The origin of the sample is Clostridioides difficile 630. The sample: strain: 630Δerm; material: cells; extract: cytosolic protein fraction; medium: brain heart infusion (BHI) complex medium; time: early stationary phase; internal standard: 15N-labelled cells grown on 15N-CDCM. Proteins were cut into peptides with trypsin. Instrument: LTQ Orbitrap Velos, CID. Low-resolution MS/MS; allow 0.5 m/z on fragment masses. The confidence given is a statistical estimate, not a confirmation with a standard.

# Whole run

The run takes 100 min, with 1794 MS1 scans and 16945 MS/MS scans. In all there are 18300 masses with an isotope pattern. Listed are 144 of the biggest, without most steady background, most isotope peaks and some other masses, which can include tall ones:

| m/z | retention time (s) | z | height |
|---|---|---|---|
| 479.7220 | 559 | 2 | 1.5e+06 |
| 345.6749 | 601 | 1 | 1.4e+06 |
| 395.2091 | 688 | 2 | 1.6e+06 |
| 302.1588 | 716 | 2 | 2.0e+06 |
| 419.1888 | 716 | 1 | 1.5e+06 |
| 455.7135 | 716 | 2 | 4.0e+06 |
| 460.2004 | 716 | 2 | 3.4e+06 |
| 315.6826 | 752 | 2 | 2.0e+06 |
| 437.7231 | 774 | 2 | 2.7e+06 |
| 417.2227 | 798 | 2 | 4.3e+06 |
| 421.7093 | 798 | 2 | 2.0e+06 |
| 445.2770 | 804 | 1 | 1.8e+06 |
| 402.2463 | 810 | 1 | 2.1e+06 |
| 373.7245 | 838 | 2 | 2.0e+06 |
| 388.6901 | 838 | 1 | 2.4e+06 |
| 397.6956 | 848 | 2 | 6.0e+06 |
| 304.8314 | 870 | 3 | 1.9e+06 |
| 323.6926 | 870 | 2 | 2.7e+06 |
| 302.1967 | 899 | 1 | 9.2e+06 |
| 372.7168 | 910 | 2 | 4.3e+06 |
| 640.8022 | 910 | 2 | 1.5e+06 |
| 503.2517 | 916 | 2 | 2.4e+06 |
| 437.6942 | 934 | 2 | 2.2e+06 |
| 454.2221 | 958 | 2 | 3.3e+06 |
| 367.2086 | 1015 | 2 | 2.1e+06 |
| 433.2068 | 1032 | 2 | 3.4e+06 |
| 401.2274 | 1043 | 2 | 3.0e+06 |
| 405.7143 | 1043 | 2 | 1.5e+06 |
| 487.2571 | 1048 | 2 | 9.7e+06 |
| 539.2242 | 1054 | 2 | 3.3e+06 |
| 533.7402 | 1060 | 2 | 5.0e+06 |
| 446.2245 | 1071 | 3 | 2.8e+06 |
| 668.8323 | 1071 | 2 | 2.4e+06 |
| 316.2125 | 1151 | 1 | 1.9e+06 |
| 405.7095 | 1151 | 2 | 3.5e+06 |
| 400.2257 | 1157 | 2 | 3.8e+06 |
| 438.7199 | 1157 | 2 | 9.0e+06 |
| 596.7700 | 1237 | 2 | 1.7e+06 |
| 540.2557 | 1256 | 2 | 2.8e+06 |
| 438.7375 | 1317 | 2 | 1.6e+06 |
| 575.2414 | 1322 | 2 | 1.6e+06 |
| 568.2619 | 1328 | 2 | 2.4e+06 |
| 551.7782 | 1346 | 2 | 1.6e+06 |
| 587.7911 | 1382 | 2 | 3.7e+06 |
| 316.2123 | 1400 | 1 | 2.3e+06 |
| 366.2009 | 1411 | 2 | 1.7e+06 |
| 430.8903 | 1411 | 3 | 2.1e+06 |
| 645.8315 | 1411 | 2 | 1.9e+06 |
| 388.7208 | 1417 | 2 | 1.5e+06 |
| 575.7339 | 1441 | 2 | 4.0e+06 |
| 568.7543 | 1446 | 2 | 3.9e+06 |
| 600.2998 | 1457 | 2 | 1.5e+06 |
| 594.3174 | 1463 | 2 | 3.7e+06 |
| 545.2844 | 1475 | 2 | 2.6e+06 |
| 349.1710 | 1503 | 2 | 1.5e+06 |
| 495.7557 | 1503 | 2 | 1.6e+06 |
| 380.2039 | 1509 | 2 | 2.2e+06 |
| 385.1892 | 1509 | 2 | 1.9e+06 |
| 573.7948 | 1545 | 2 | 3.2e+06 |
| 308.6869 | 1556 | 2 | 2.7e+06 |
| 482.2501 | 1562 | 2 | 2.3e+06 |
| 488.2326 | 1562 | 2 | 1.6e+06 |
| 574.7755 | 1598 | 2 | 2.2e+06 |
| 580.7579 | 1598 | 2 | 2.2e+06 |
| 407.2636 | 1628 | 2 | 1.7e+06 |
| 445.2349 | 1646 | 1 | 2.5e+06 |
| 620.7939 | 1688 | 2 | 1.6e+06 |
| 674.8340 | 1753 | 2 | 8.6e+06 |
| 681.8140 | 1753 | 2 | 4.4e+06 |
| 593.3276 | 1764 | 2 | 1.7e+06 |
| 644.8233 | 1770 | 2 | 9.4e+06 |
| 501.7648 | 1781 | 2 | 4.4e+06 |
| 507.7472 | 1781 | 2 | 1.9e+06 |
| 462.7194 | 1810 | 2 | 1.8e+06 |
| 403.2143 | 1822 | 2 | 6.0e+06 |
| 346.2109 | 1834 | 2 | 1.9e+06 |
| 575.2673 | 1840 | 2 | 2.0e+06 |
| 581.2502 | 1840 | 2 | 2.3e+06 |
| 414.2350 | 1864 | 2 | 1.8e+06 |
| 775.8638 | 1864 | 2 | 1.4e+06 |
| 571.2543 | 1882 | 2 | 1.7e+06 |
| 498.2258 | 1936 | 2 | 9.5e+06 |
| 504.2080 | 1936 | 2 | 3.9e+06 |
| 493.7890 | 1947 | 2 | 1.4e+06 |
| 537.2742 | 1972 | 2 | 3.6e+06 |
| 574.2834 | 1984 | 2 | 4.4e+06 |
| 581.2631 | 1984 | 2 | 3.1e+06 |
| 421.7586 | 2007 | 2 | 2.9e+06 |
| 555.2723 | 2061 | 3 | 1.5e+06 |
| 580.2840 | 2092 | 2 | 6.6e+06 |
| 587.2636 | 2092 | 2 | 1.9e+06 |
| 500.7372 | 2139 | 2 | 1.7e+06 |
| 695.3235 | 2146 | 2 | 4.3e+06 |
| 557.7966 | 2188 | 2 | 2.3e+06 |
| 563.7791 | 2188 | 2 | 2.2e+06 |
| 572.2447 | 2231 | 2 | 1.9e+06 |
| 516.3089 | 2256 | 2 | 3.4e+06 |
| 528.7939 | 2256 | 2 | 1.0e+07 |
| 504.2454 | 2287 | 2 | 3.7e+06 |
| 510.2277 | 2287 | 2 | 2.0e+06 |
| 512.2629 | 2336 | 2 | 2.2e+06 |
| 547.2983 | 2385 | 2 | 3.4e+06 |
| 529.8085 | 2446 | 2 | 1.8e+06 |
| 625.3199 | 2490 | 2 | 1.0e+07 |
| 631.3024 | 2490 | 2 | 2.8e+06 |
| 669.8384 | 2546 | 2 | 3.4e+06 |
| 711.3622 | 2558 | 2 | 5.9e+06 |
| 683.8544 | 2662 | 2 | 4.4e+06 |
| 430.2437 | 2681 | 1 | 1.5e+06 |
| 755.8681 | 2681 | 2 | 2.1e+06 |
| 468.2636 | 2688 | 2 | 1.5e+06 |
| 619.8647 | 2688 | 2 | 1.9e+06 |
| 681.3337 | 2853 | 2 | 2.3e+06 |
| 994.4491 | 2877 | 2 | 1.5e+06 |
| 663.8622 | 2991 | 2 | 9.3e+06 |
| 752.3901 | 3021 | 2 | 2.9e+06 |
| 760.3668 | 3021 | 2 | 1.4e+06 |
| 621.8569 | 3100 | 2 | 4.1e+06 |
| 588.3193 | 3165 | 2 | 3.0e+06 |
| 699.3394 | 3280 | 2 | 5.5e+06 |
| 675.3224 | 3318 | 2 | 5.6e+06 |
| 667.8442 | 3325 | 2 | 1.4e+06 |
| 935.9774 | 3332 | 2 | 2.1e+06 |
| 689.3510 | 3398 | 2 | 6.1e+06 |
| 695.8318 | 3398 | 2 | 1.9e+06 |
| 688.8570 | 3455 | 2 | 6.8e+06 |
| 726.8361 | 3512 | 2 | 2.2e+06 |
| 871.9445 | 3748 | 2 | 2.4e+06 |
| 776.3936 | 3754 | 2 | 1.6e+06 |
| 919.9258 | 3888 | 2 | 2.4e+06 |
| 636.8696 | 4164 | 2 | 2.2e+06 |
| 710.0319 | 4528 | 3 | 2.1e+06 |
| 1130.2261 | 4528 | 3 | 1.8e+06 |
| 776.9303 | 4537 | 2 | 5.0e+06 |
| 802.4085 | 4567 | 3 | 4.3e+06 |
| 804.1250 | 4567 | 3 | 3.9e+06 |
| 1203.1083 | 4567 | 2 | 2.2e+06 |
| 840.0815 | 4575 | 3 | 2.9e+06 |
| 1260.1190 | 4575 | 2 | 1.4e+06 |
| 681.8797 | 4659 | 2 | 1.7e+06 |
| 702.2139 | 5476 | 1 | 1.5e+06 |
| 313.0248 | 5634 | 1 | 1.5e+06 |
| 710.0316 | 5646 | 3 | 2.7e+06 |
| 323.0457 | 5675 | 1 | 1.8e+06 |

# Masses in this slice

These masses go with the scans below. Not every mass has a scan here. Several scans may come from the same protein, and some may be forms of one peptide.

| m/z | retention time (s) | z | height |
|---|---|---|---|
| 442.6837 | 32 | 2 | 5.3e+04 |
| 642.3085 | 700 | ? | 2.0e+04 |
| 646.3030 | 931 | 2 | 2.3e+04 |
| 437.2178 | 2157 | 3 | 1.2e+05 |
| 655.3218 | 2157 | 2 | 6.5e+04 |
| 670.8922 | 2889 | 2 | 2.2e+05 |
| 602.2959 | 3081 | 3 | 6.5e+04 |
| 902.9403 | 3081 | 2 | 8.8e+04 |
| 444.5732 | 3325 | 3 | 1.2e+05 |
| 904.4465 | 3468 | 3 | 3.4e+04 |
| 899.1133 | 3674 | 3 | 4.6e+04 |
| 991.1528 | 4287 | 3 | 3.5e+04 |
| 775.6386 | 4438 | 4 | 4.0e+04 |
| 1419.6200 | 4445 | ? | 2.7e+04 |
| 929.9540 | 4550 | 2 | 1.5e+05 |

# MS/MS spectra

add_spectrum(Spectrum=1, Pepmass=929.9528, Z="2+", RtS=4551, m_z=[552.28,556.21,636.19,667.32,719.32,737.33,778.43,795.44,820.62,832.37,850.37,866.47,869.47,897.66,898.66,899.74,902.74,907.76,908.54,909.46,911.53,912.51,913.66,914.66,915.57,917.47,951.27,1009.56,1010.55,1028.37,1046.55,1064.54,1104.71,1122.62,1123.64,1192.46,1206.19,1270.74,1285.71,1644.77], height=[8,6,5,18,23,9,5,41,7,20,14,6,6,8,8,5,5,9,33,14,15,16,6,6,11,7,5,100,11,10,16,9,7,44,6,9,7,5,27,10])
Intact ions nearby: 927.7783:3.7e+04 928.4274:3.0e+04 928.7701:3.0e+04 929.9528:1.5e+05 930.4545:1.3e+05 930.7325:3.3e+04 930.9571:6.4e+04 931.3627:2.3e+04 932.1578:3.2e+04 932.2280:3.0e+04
Possible peptides:
- TIDDEYITLQDYLEK | 50%
- TIDDEYITIQDYLEK | 50%
Leucine and isoleucine cannot be told apart here.
From: Heat shock protein 90 (Heat shock protein HtpG)(High temperature protein G) (htpG, Q18D10)
Peaks accounted for (first sequence): y4 = 552.28, b5-H2O = 556.21, y5 = 667.32, b6-H2O = 719.32, b6 = 737.33, y6-NH3 = 778.43, y6 = 795.44, b7-H2O = 832.37, b7 = 850.37, y7 = 908.54, y7 iso1 = 909.46, y8 = 1009.56, y8 iso1 = 1010.55, b9-H2O = 1046.55, b9 = 1064.54, y9-H2O = 1104.71, y9 = 1122.62, y9 iso1 = 1123.64, b10 = 1192.46, y10 = 1285.71, y13 = 1644.77

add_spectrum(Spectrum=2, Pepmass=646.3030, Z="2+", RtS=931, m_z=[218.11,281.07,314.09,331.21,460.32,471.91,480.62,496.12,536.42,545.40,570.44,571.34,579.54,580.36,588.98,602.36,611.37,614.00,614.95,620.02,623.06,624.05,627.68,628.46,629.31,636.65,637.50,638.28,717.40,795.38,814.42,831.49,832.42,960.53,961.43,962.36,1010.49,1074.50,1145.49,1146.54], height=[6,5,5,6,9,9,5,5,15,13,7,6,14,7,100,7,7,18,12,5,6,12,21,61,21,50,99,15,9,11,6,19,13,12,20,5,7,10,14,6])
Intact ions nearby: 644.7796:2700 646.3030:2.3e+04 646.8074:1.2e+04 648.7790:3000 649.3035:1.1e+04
Possible peptides:
- DSEENKEEIAK | 99%
From: Heat shock protein 90 (Heat shock protein HtpG)(High temperature protein G) (htpG, Q18D10)
Peaks accounted for: y2 = 218.11, b3-H2O = 314.09, y3 = 331.21, y4 = 460.32, y8-H2O 2+ = 471.91, y9-H2O 2+ = 536.42, y9 2+ = 545.40, y10 2+ = 588.98, parent-H2O 2+ = 637.50, y6 = 717.40, y7 = 831.49, y8 = 960.53, b8 = 961.43, b8 iso1 = 962.36, b9 = 1074.50, b10 = 1145.49, b10 iso1 = 1146.54

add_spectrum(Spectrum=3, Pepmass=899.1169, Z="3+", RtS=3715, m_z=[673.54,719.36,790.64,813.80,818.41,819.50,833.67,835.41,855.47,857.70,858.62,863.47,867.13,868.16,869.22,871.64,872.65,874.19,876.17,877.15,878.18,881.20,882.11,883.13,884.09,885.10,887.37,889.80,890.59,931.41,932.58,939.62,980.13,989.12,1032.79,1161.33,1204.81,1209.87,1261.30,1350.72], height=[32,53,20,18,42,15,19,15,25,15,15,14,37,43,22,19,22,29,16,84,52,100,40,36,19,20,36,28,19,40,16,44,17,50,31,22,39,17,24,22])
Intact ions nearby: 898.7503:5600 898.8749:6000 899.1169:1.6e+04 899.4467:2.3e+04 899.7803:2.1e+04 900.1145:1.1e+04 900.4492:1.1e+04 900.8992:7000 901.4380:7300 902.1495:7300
Possible peptides:
- NYSVEGLKNEDTPAM[Oxidation]VLVSEQSIR | 90%
From: Heat shock protein 90 (Heat shock protein HtpG)(High temperature protein G) (htpG, Q18D10)
Peaks accounted for: y12 2+ = 673.54, y6 = 719.36, y7 = 818.41, y7 iso1 = 819.50, b15 2+ = 833.67, a8 = 863.47, y8 = 931.41, y8 iso1 = 932.58, b17 2+ = 939.62, b18-H2O 2+ = 980.13, b18 2+ = 989.12, b19 2+ = 1032.79, b21 2+ = 1161.33, b22 2+ = 1204.81, y22 2+ = 1209.87, b23 2+ = 1261.30, b12 = 1350.72

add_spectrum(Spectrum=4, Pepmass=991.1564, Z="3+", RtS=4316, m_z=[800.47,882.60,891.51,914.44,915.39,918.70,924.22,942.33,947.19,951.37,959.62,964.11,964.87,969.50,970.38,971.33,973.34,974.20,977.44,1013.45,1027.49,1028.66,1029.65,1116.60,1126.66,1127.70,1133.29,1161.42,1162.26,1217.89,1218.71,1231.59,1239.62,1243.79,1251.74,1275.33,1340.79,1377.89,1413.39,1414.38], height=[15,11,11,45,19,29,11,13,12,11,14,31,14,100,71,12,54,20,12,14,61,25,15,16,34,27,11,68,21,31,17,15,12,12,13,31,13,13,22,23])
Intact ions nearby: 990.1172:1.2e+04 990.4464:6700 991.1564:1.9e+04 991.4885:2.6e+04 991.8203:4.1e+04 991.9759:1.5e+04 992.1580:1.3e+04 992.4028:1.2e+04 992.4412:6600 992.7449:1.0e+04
Possible peptides:
- FAGM[Oxidation]DLGM[Oxidation]NFEEEKTLVINENSPIIK | 99%
From: Heat shock protein 90 (Heat shock protein HtpG)(High temperature protein G) (htpG, Q18D10)
Peaks accounted for: y7 = 800.47, y8 = 914.44, y8 iso1 = 915.39, y24 3+ = 918.70, y25 3+ = 942.33, b9-H2O = 951.37, b17-H2O 2+ = 964.11, b9 = 969.50, b9 iso1 = 970.38, b17 2+ = 973.34, y9 = 1027.49, y9 iso1 = 1028.66, b10 = 1116.60, y10 = 1126.66, y10 iso1 = 1127.70, y20 2+ = 1161.42, y21 2+ = 1217.89, y11 = 1239.62, b22 2+ = 1251.74, y22 2+ = 1275.33, y12 = 1340.79, b25 2+ = 1413.39

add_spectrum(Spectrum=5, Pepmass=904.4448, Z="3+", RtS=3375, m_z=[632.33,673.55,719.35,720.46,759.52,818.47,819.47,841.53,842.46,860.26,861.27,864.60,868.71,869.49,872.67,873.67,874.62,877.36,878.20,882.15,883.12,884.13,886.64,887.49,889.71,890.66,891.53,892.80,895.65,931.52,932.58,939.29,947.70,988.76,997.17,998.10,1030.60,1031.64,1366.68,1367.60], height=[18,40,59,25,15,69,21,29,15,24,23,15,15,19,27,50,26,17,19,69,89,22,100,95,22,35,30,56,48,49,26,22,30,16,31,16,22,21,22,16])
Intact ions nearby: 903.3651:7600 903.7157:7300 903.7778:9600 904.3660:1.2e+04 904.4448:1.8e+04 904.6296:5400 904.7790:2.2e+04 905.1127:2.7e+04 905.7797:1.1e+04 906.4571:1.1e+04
Possible peptides:
- NYSVEGLKNEDTPAM[Dioxidation]VLVSEQSIR | 35%
- something else | 65%
From: Heat shock protein 90 (Heat shock protein HtpG)(High temperature protein G) (htpG, Q18D10), if the peptide is right
Peaks accounted for: y5 = 632.33, y6 = 719.35, y6 iso1 = 720.46, y7 = 818.47, y7 iso1 = 819.47, b15 2+ = 841.53, b16-H2O 2+ = 882.15, y8 = 931.52, y8 iso1 = 932.58, b17 2+ = 947.70, b18 2+ = 997.17, y9 = 1030.60

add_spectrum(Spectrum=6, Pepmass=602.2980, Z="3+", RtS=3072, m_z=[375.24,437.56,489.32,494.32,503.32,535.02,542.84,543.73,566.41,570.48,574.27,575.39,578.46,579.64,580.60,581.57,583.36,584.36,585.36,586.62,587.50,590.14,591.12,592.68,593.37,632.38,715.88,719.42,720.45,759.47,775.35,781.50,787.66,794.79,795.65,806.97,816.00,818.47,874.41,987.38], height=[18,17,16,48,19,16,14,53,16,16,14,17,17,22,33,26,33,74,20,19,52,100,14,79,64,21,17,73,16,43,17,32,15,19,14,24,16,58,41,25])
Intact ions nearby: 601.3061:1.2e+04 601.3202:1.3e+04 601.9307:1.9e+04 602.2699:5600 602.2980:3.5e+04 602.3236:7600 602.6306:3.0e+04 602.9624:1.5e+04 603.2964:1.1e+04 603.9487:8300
Compared with scan 3, this peptide measures about 890.46 Da lighter. The peaks in common include scan 3's y6 and y7. Shifted by that mass, divided by the ion's charge: scan 3's b17 2+ to 494.32 (b9 2+ here), b18 2+ to 543.73 (b10 2+ here), b19 2+ to 587.50 (b11 2+ here), b21 2+ to 715.88 (b13 2+ here), b22 2+ to 759.47 (b14 2+ here).
Possible peptides:
- NEDTPAM[Oxidation]VLVSEQSIR | 99%
From: Heat shock protein 90 (Heat shock protein HtpG)(High temperature protein G) (htpG, Q18D10)
Peaks accounted for: y3 = 375.24, b9 2+ = 494.32, y4 = 503.32, b10-H2O 2+ = 535.02, b10 2+ = 543.73, b11-H2O 2+ = 578.46, b11 2+ = 587.50, y5 = 632.38, b13 2+ = 715.88, y6 = 719.42, y6 iso1 = 720.45, b14 2+ = 759.47, b7 = 775.35, y14 2+ = 781.50, b15-H2O 2+ = 806.97, b15 2+ = 816.00, y7 = 818.47, b8 = 874.41, b9 = 987.38

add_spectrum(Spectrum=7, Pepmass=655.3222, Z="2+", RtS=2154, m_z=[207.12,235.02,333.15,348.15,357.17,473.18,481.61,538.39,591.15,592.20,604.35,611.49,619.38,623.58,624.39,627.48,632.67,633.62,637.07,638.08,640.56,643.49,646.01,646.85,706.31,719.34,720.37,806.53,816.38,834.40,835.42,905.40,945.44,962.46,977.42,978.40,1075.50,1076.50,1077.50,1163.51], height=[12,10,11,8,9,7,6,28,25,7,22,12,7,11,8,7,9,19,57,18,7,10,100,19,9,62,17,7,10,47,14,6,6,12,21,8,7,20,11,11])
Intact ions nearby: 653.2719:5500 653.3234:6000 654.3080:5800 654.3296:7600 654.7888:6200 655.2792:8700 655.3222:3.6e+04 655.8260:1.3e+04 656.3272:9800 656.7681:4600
Possible peptides:
- SFLQN[Deamidated]DRDVSK | 99%
From: Heat shock protein 90 (Heat shock protein HtpG)(High temperature protein G) (htpG, Q18D10)
Peaks accounted for: a2 = 207.12, b2 = 235.02, y3 = 333.15, b3 = 348.15, y8 2+ = 481.61, y9 2+ = 538.39, b5 = 591.15, b5 iso1 = 592.20, y5 = 604.35, parent-H2O 2+ = 646.01, b6 = 706.31, y6 = 719.34, y6 iso1 = 720.37, y7-H2O = 816.38, y7 = 834.40, y7 iso1 = 835.42, y8-NH3 = 945.44, y8 = 962.46, b8 = 977.42, b8 iso1 = 978.40, y9 = 1075.50, b9 = 1076.50, b9 iso1 = 1077.50, b10 = 1163.51

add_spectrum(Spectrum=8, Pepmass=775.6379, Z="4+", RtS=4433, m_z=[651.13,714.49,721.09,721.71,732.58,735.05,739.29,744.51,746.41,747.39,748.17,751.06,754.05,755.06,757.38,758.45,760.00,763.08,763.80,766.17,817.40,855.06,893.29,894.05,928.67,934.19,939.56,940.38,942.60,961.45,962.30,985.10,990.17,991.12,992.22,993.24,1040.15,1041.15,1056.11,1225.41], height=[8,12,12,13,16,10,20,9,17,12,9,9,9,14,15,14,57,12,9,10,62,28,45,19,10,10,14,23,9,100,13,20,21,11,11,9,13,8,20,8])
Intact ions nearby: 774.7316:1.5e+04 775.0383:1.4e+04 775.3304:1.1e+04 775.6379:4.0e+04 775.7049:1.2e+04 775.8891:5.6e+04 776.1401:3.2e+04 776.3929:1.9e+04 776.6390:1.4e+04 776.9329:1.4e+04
Compared with scan 4, the neutral mass is about 128.08 Da heavier. Moved by the same mass, divided by the ion's charge: scan 4's y7 to 928.67 (y8 here), y20 2+ to 1225.41 (y21 2+ here), y24 3+ to 961.45 (y25 3+ here).
Possible peptides:
- FAGM[Oxidation]DLGM[Oxidation]NFEEEKTLVINENSPIIKK | 90%
From: Heat shock protein 90 (Heat shock protein HtpG)(High temperature protein G) (htpG, Q18D10)
Peaks accounted for: b6 = 651.13, y13 2+ = 735.05, y21 3+ = 817.40, y23 3+ = 893.29, y8 = 928.67, y25 3+ = 961.45, y21 2+ = 1225.41

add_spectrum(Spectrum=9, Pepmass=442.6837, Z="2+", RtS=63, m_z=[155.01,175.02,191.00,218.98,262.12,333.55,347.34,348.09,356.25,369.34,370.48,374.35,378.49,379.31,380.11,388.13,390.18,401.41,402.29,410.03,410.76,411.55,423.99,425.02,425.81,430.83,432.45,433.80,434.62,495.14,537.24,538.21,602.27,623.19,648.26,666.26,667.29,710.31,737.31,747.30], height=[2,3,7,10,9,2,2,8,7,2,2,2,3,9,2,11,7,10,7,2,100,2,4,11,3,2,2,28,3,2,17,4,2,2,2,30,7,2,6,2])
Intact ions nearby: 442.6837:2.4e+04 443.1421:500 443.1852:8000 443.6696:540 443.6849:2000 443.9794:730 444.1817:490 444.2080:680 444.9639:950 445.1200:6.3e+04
Possible peptides:
- M[Oxidation]AEM[Oxidation]QSR | 99%
From: Heat shock protein 90 (Heat shock protein HtpG)(High temperature protein G) (htpG, Q18D10)
Peaks accounted for: y1 = 175.02, a2 = 191.00, b2 = 218.98, y2 = 262.12, b3 = 348.09, y3 = 390.18, parent-H2O 2+ = 433.80, b4 = 495.14, y4 = 537.24, y4 iso1 = 538.21, b5 = 623.19, y5-H2O = 648.26, y5 = 666.26, y5 iso1 = 667.29, y6 = 737.31

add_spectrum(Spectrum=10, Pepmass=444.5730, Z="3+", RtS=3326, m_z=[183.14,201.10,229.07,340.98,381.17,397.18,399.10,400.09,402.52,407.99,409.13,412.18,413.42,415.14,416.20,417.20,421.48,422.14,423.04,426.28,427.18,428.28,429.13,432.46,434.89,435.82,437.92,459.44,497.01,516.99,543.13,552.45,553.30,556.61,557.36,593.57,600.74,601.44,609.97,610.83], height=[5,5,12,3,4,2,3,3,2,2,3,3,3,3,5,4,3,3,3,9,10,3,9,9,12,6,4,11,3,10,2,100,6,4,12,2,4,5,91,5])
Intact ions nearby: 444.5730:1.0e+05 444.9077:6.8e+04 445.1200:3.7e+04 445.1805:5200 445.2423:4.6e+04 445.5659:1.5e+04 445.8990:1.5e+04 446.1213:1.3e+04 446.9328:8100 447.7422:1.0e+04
Possible peptides:
- IDADLSDVLKDK | 99%
From: Heat shock protein 90 (Heat shock protein HtpG)(High temperature protein G) (htpG, Q18D10)
Peaks accounted for: a2 = 201.10, b2 = 229.07, b4-H2O = 397.18, b4 = 415.14, y8 2+ = 459.44, y9 2+ = 516.99, y10 2+ = 552.45, y11 2+ = 609.97

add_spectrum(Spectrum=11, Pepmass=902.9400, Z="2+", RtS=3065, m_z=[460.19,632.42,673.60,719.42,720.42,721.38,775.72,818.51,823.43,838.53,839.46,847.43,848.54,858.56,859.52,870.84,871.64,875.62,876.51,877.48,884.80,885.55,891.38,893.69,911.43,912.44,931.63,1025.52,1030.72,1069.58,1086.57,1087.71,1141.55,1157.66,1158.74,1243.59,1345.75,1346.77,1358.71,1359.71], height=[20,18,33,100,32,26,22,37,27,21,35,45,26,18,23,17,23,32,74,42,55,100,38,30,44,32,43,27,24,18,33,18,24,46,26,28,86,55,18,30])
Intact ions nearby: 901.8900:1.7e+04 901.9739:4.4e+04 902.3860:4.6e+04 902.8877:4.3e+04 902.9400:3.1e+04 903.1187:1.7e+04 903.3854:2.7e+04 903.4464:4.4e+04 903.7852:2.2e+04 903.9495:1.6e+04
The same neutral mass as scan 6, at another charge and at about the same time. Shared peaks include that scan's y5, y6 and y7.
Possible peptides:
- NEDTPAM[Oxidation]VLVSEQSIR | 90%
From: Heat shock protein 90 (Heat shock protein HtpG)(High temperature protein G) (htpG, Q18D10)
Peaks accounted for: b4 = 460.19, y5 = 632.42, y12 2+ = 673.60, y6 = 719.42, y6 iso1 = 720.42, y7 = 818.51, y8 = 931.63, y9 = 1030.72, b10-NH3 = 1069.58, b10 = 1086.57, b10 iso1 = 1087.71, y12 = 1345.75, y12 iso1 = 1346.77

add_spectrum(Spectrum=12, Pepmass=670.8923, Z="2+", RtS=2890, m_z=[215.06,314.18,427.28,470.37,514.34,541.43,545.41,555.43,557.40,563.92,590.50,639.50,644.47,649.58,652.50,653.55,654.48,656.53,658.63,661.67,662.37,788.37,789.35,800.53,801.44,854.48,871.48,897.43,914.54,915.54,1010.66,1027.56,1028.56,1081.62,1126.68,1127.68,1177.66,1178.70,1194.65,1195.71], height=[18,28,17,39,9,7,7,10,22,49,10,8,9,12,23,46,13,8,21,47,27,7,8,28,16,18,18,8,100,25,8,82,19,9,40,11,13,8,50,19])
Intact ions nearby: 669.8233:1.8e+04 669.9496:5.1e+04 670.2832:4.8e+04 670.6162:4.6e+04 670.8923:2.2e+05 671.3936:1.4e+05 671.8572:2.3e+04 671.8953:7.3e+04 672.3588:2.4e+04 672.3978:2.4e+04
Relative to scan 4, the neutral mass is about 1630.68 Da lighter. The peaks in common include scan 4's y7, y8, y9 and y10.
Possible peptides:
- TLVINENSPIIK | 99%
From: Heat shock protein 90 (Heat shock protein HtpG)(High temperature protein G) (htpG, Q18D10)
Peaks accounted for: b2 = 215.06, b3 = 314.18, b4 = 427.28, y4 = 470.37, y9 2+ = 514.34, b5 = 541.43, y5 = 557.40, y10 2+ = 563.92, parent-H2O 2+ = 661.67, y7 = 800.53, y7 iso1 = 801.44, b8-NH3 = 854.48, b8 = 871.48, y8-NH3 = 897.43, y8 = 914.54, y8 iso1 = 915.54, y9-NH3 = 1010.66, y9 = 1027.56, y9 iso1 = 1028.56, b10 = 1081.62, y10 = 1126.68, y10 iso1 = 1127.68, b11-NH3 = 1177.66, b11-NH3 iso1 = 1178.70, b11 = 1194.65, b11 iso1 = 1195.71

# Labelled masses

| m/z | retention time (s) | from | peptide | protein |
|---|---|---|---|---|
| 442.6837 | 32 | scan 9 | M[Oxidation]AEM[Oxidation]QSR | htpG |
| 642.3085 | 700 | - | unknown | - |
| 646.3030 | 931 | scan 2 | DSEENKEEIAK | htpG |
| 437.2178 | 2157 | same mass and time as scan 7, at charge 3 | SFLQN[Deamidated]DRDVSK | htpG |
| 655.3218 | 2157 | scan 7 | SFLQN[Deamidated]DRDVSK | htpG |
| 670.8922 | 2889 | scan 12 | TLVINENSPIIK | htpG |
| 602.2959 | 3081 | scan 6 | NEDTPAM[Oxidation]VLVSEQSIR | htpG |
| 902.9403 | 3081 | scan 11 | NEDTPAM[Oxidation]VLVSEQSIR | htpG |
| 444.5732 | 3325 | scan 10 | IDADLSDVLKDK | htpG |
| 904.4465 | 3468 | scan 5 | NYSVEGLKNEDTPAM[Dioxidation]VLVSEQSIR (only a guess) | htpG, if the peptide is right |
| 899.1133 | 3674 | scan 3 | NYSVEGLKNEDTPAM[Oxidation]VLVSEQSIR | htpG |
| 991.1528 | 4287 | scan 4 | FAGM[Oxidation]DLGM[Oxidation]NFEEEKTLVINENSPIIK | htpG |
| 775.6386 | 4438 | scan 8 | FAGM[Oxidation]DLGM[Oxidation]NFEEEKTLVINENSPIIKK | htpG |
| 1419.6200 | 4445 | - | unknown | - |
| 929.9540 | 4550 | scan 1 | TIDDEYITLQDYLEK (I or L uncertain) | htpG |

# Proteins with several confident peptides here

- Scans 1, 2, 3, 4, 6, 7, 8, 9, 10, 11 and 12: 10 peptides of Heat shock protein 90 (Heat shock protein HtpG)(High temperature protein G) (htpG, Q18D10). These scans cover residues 353-363, 420-434, 493-504, 509-519 and 534-591 of its 645 residues. Scan 5 may belong here too.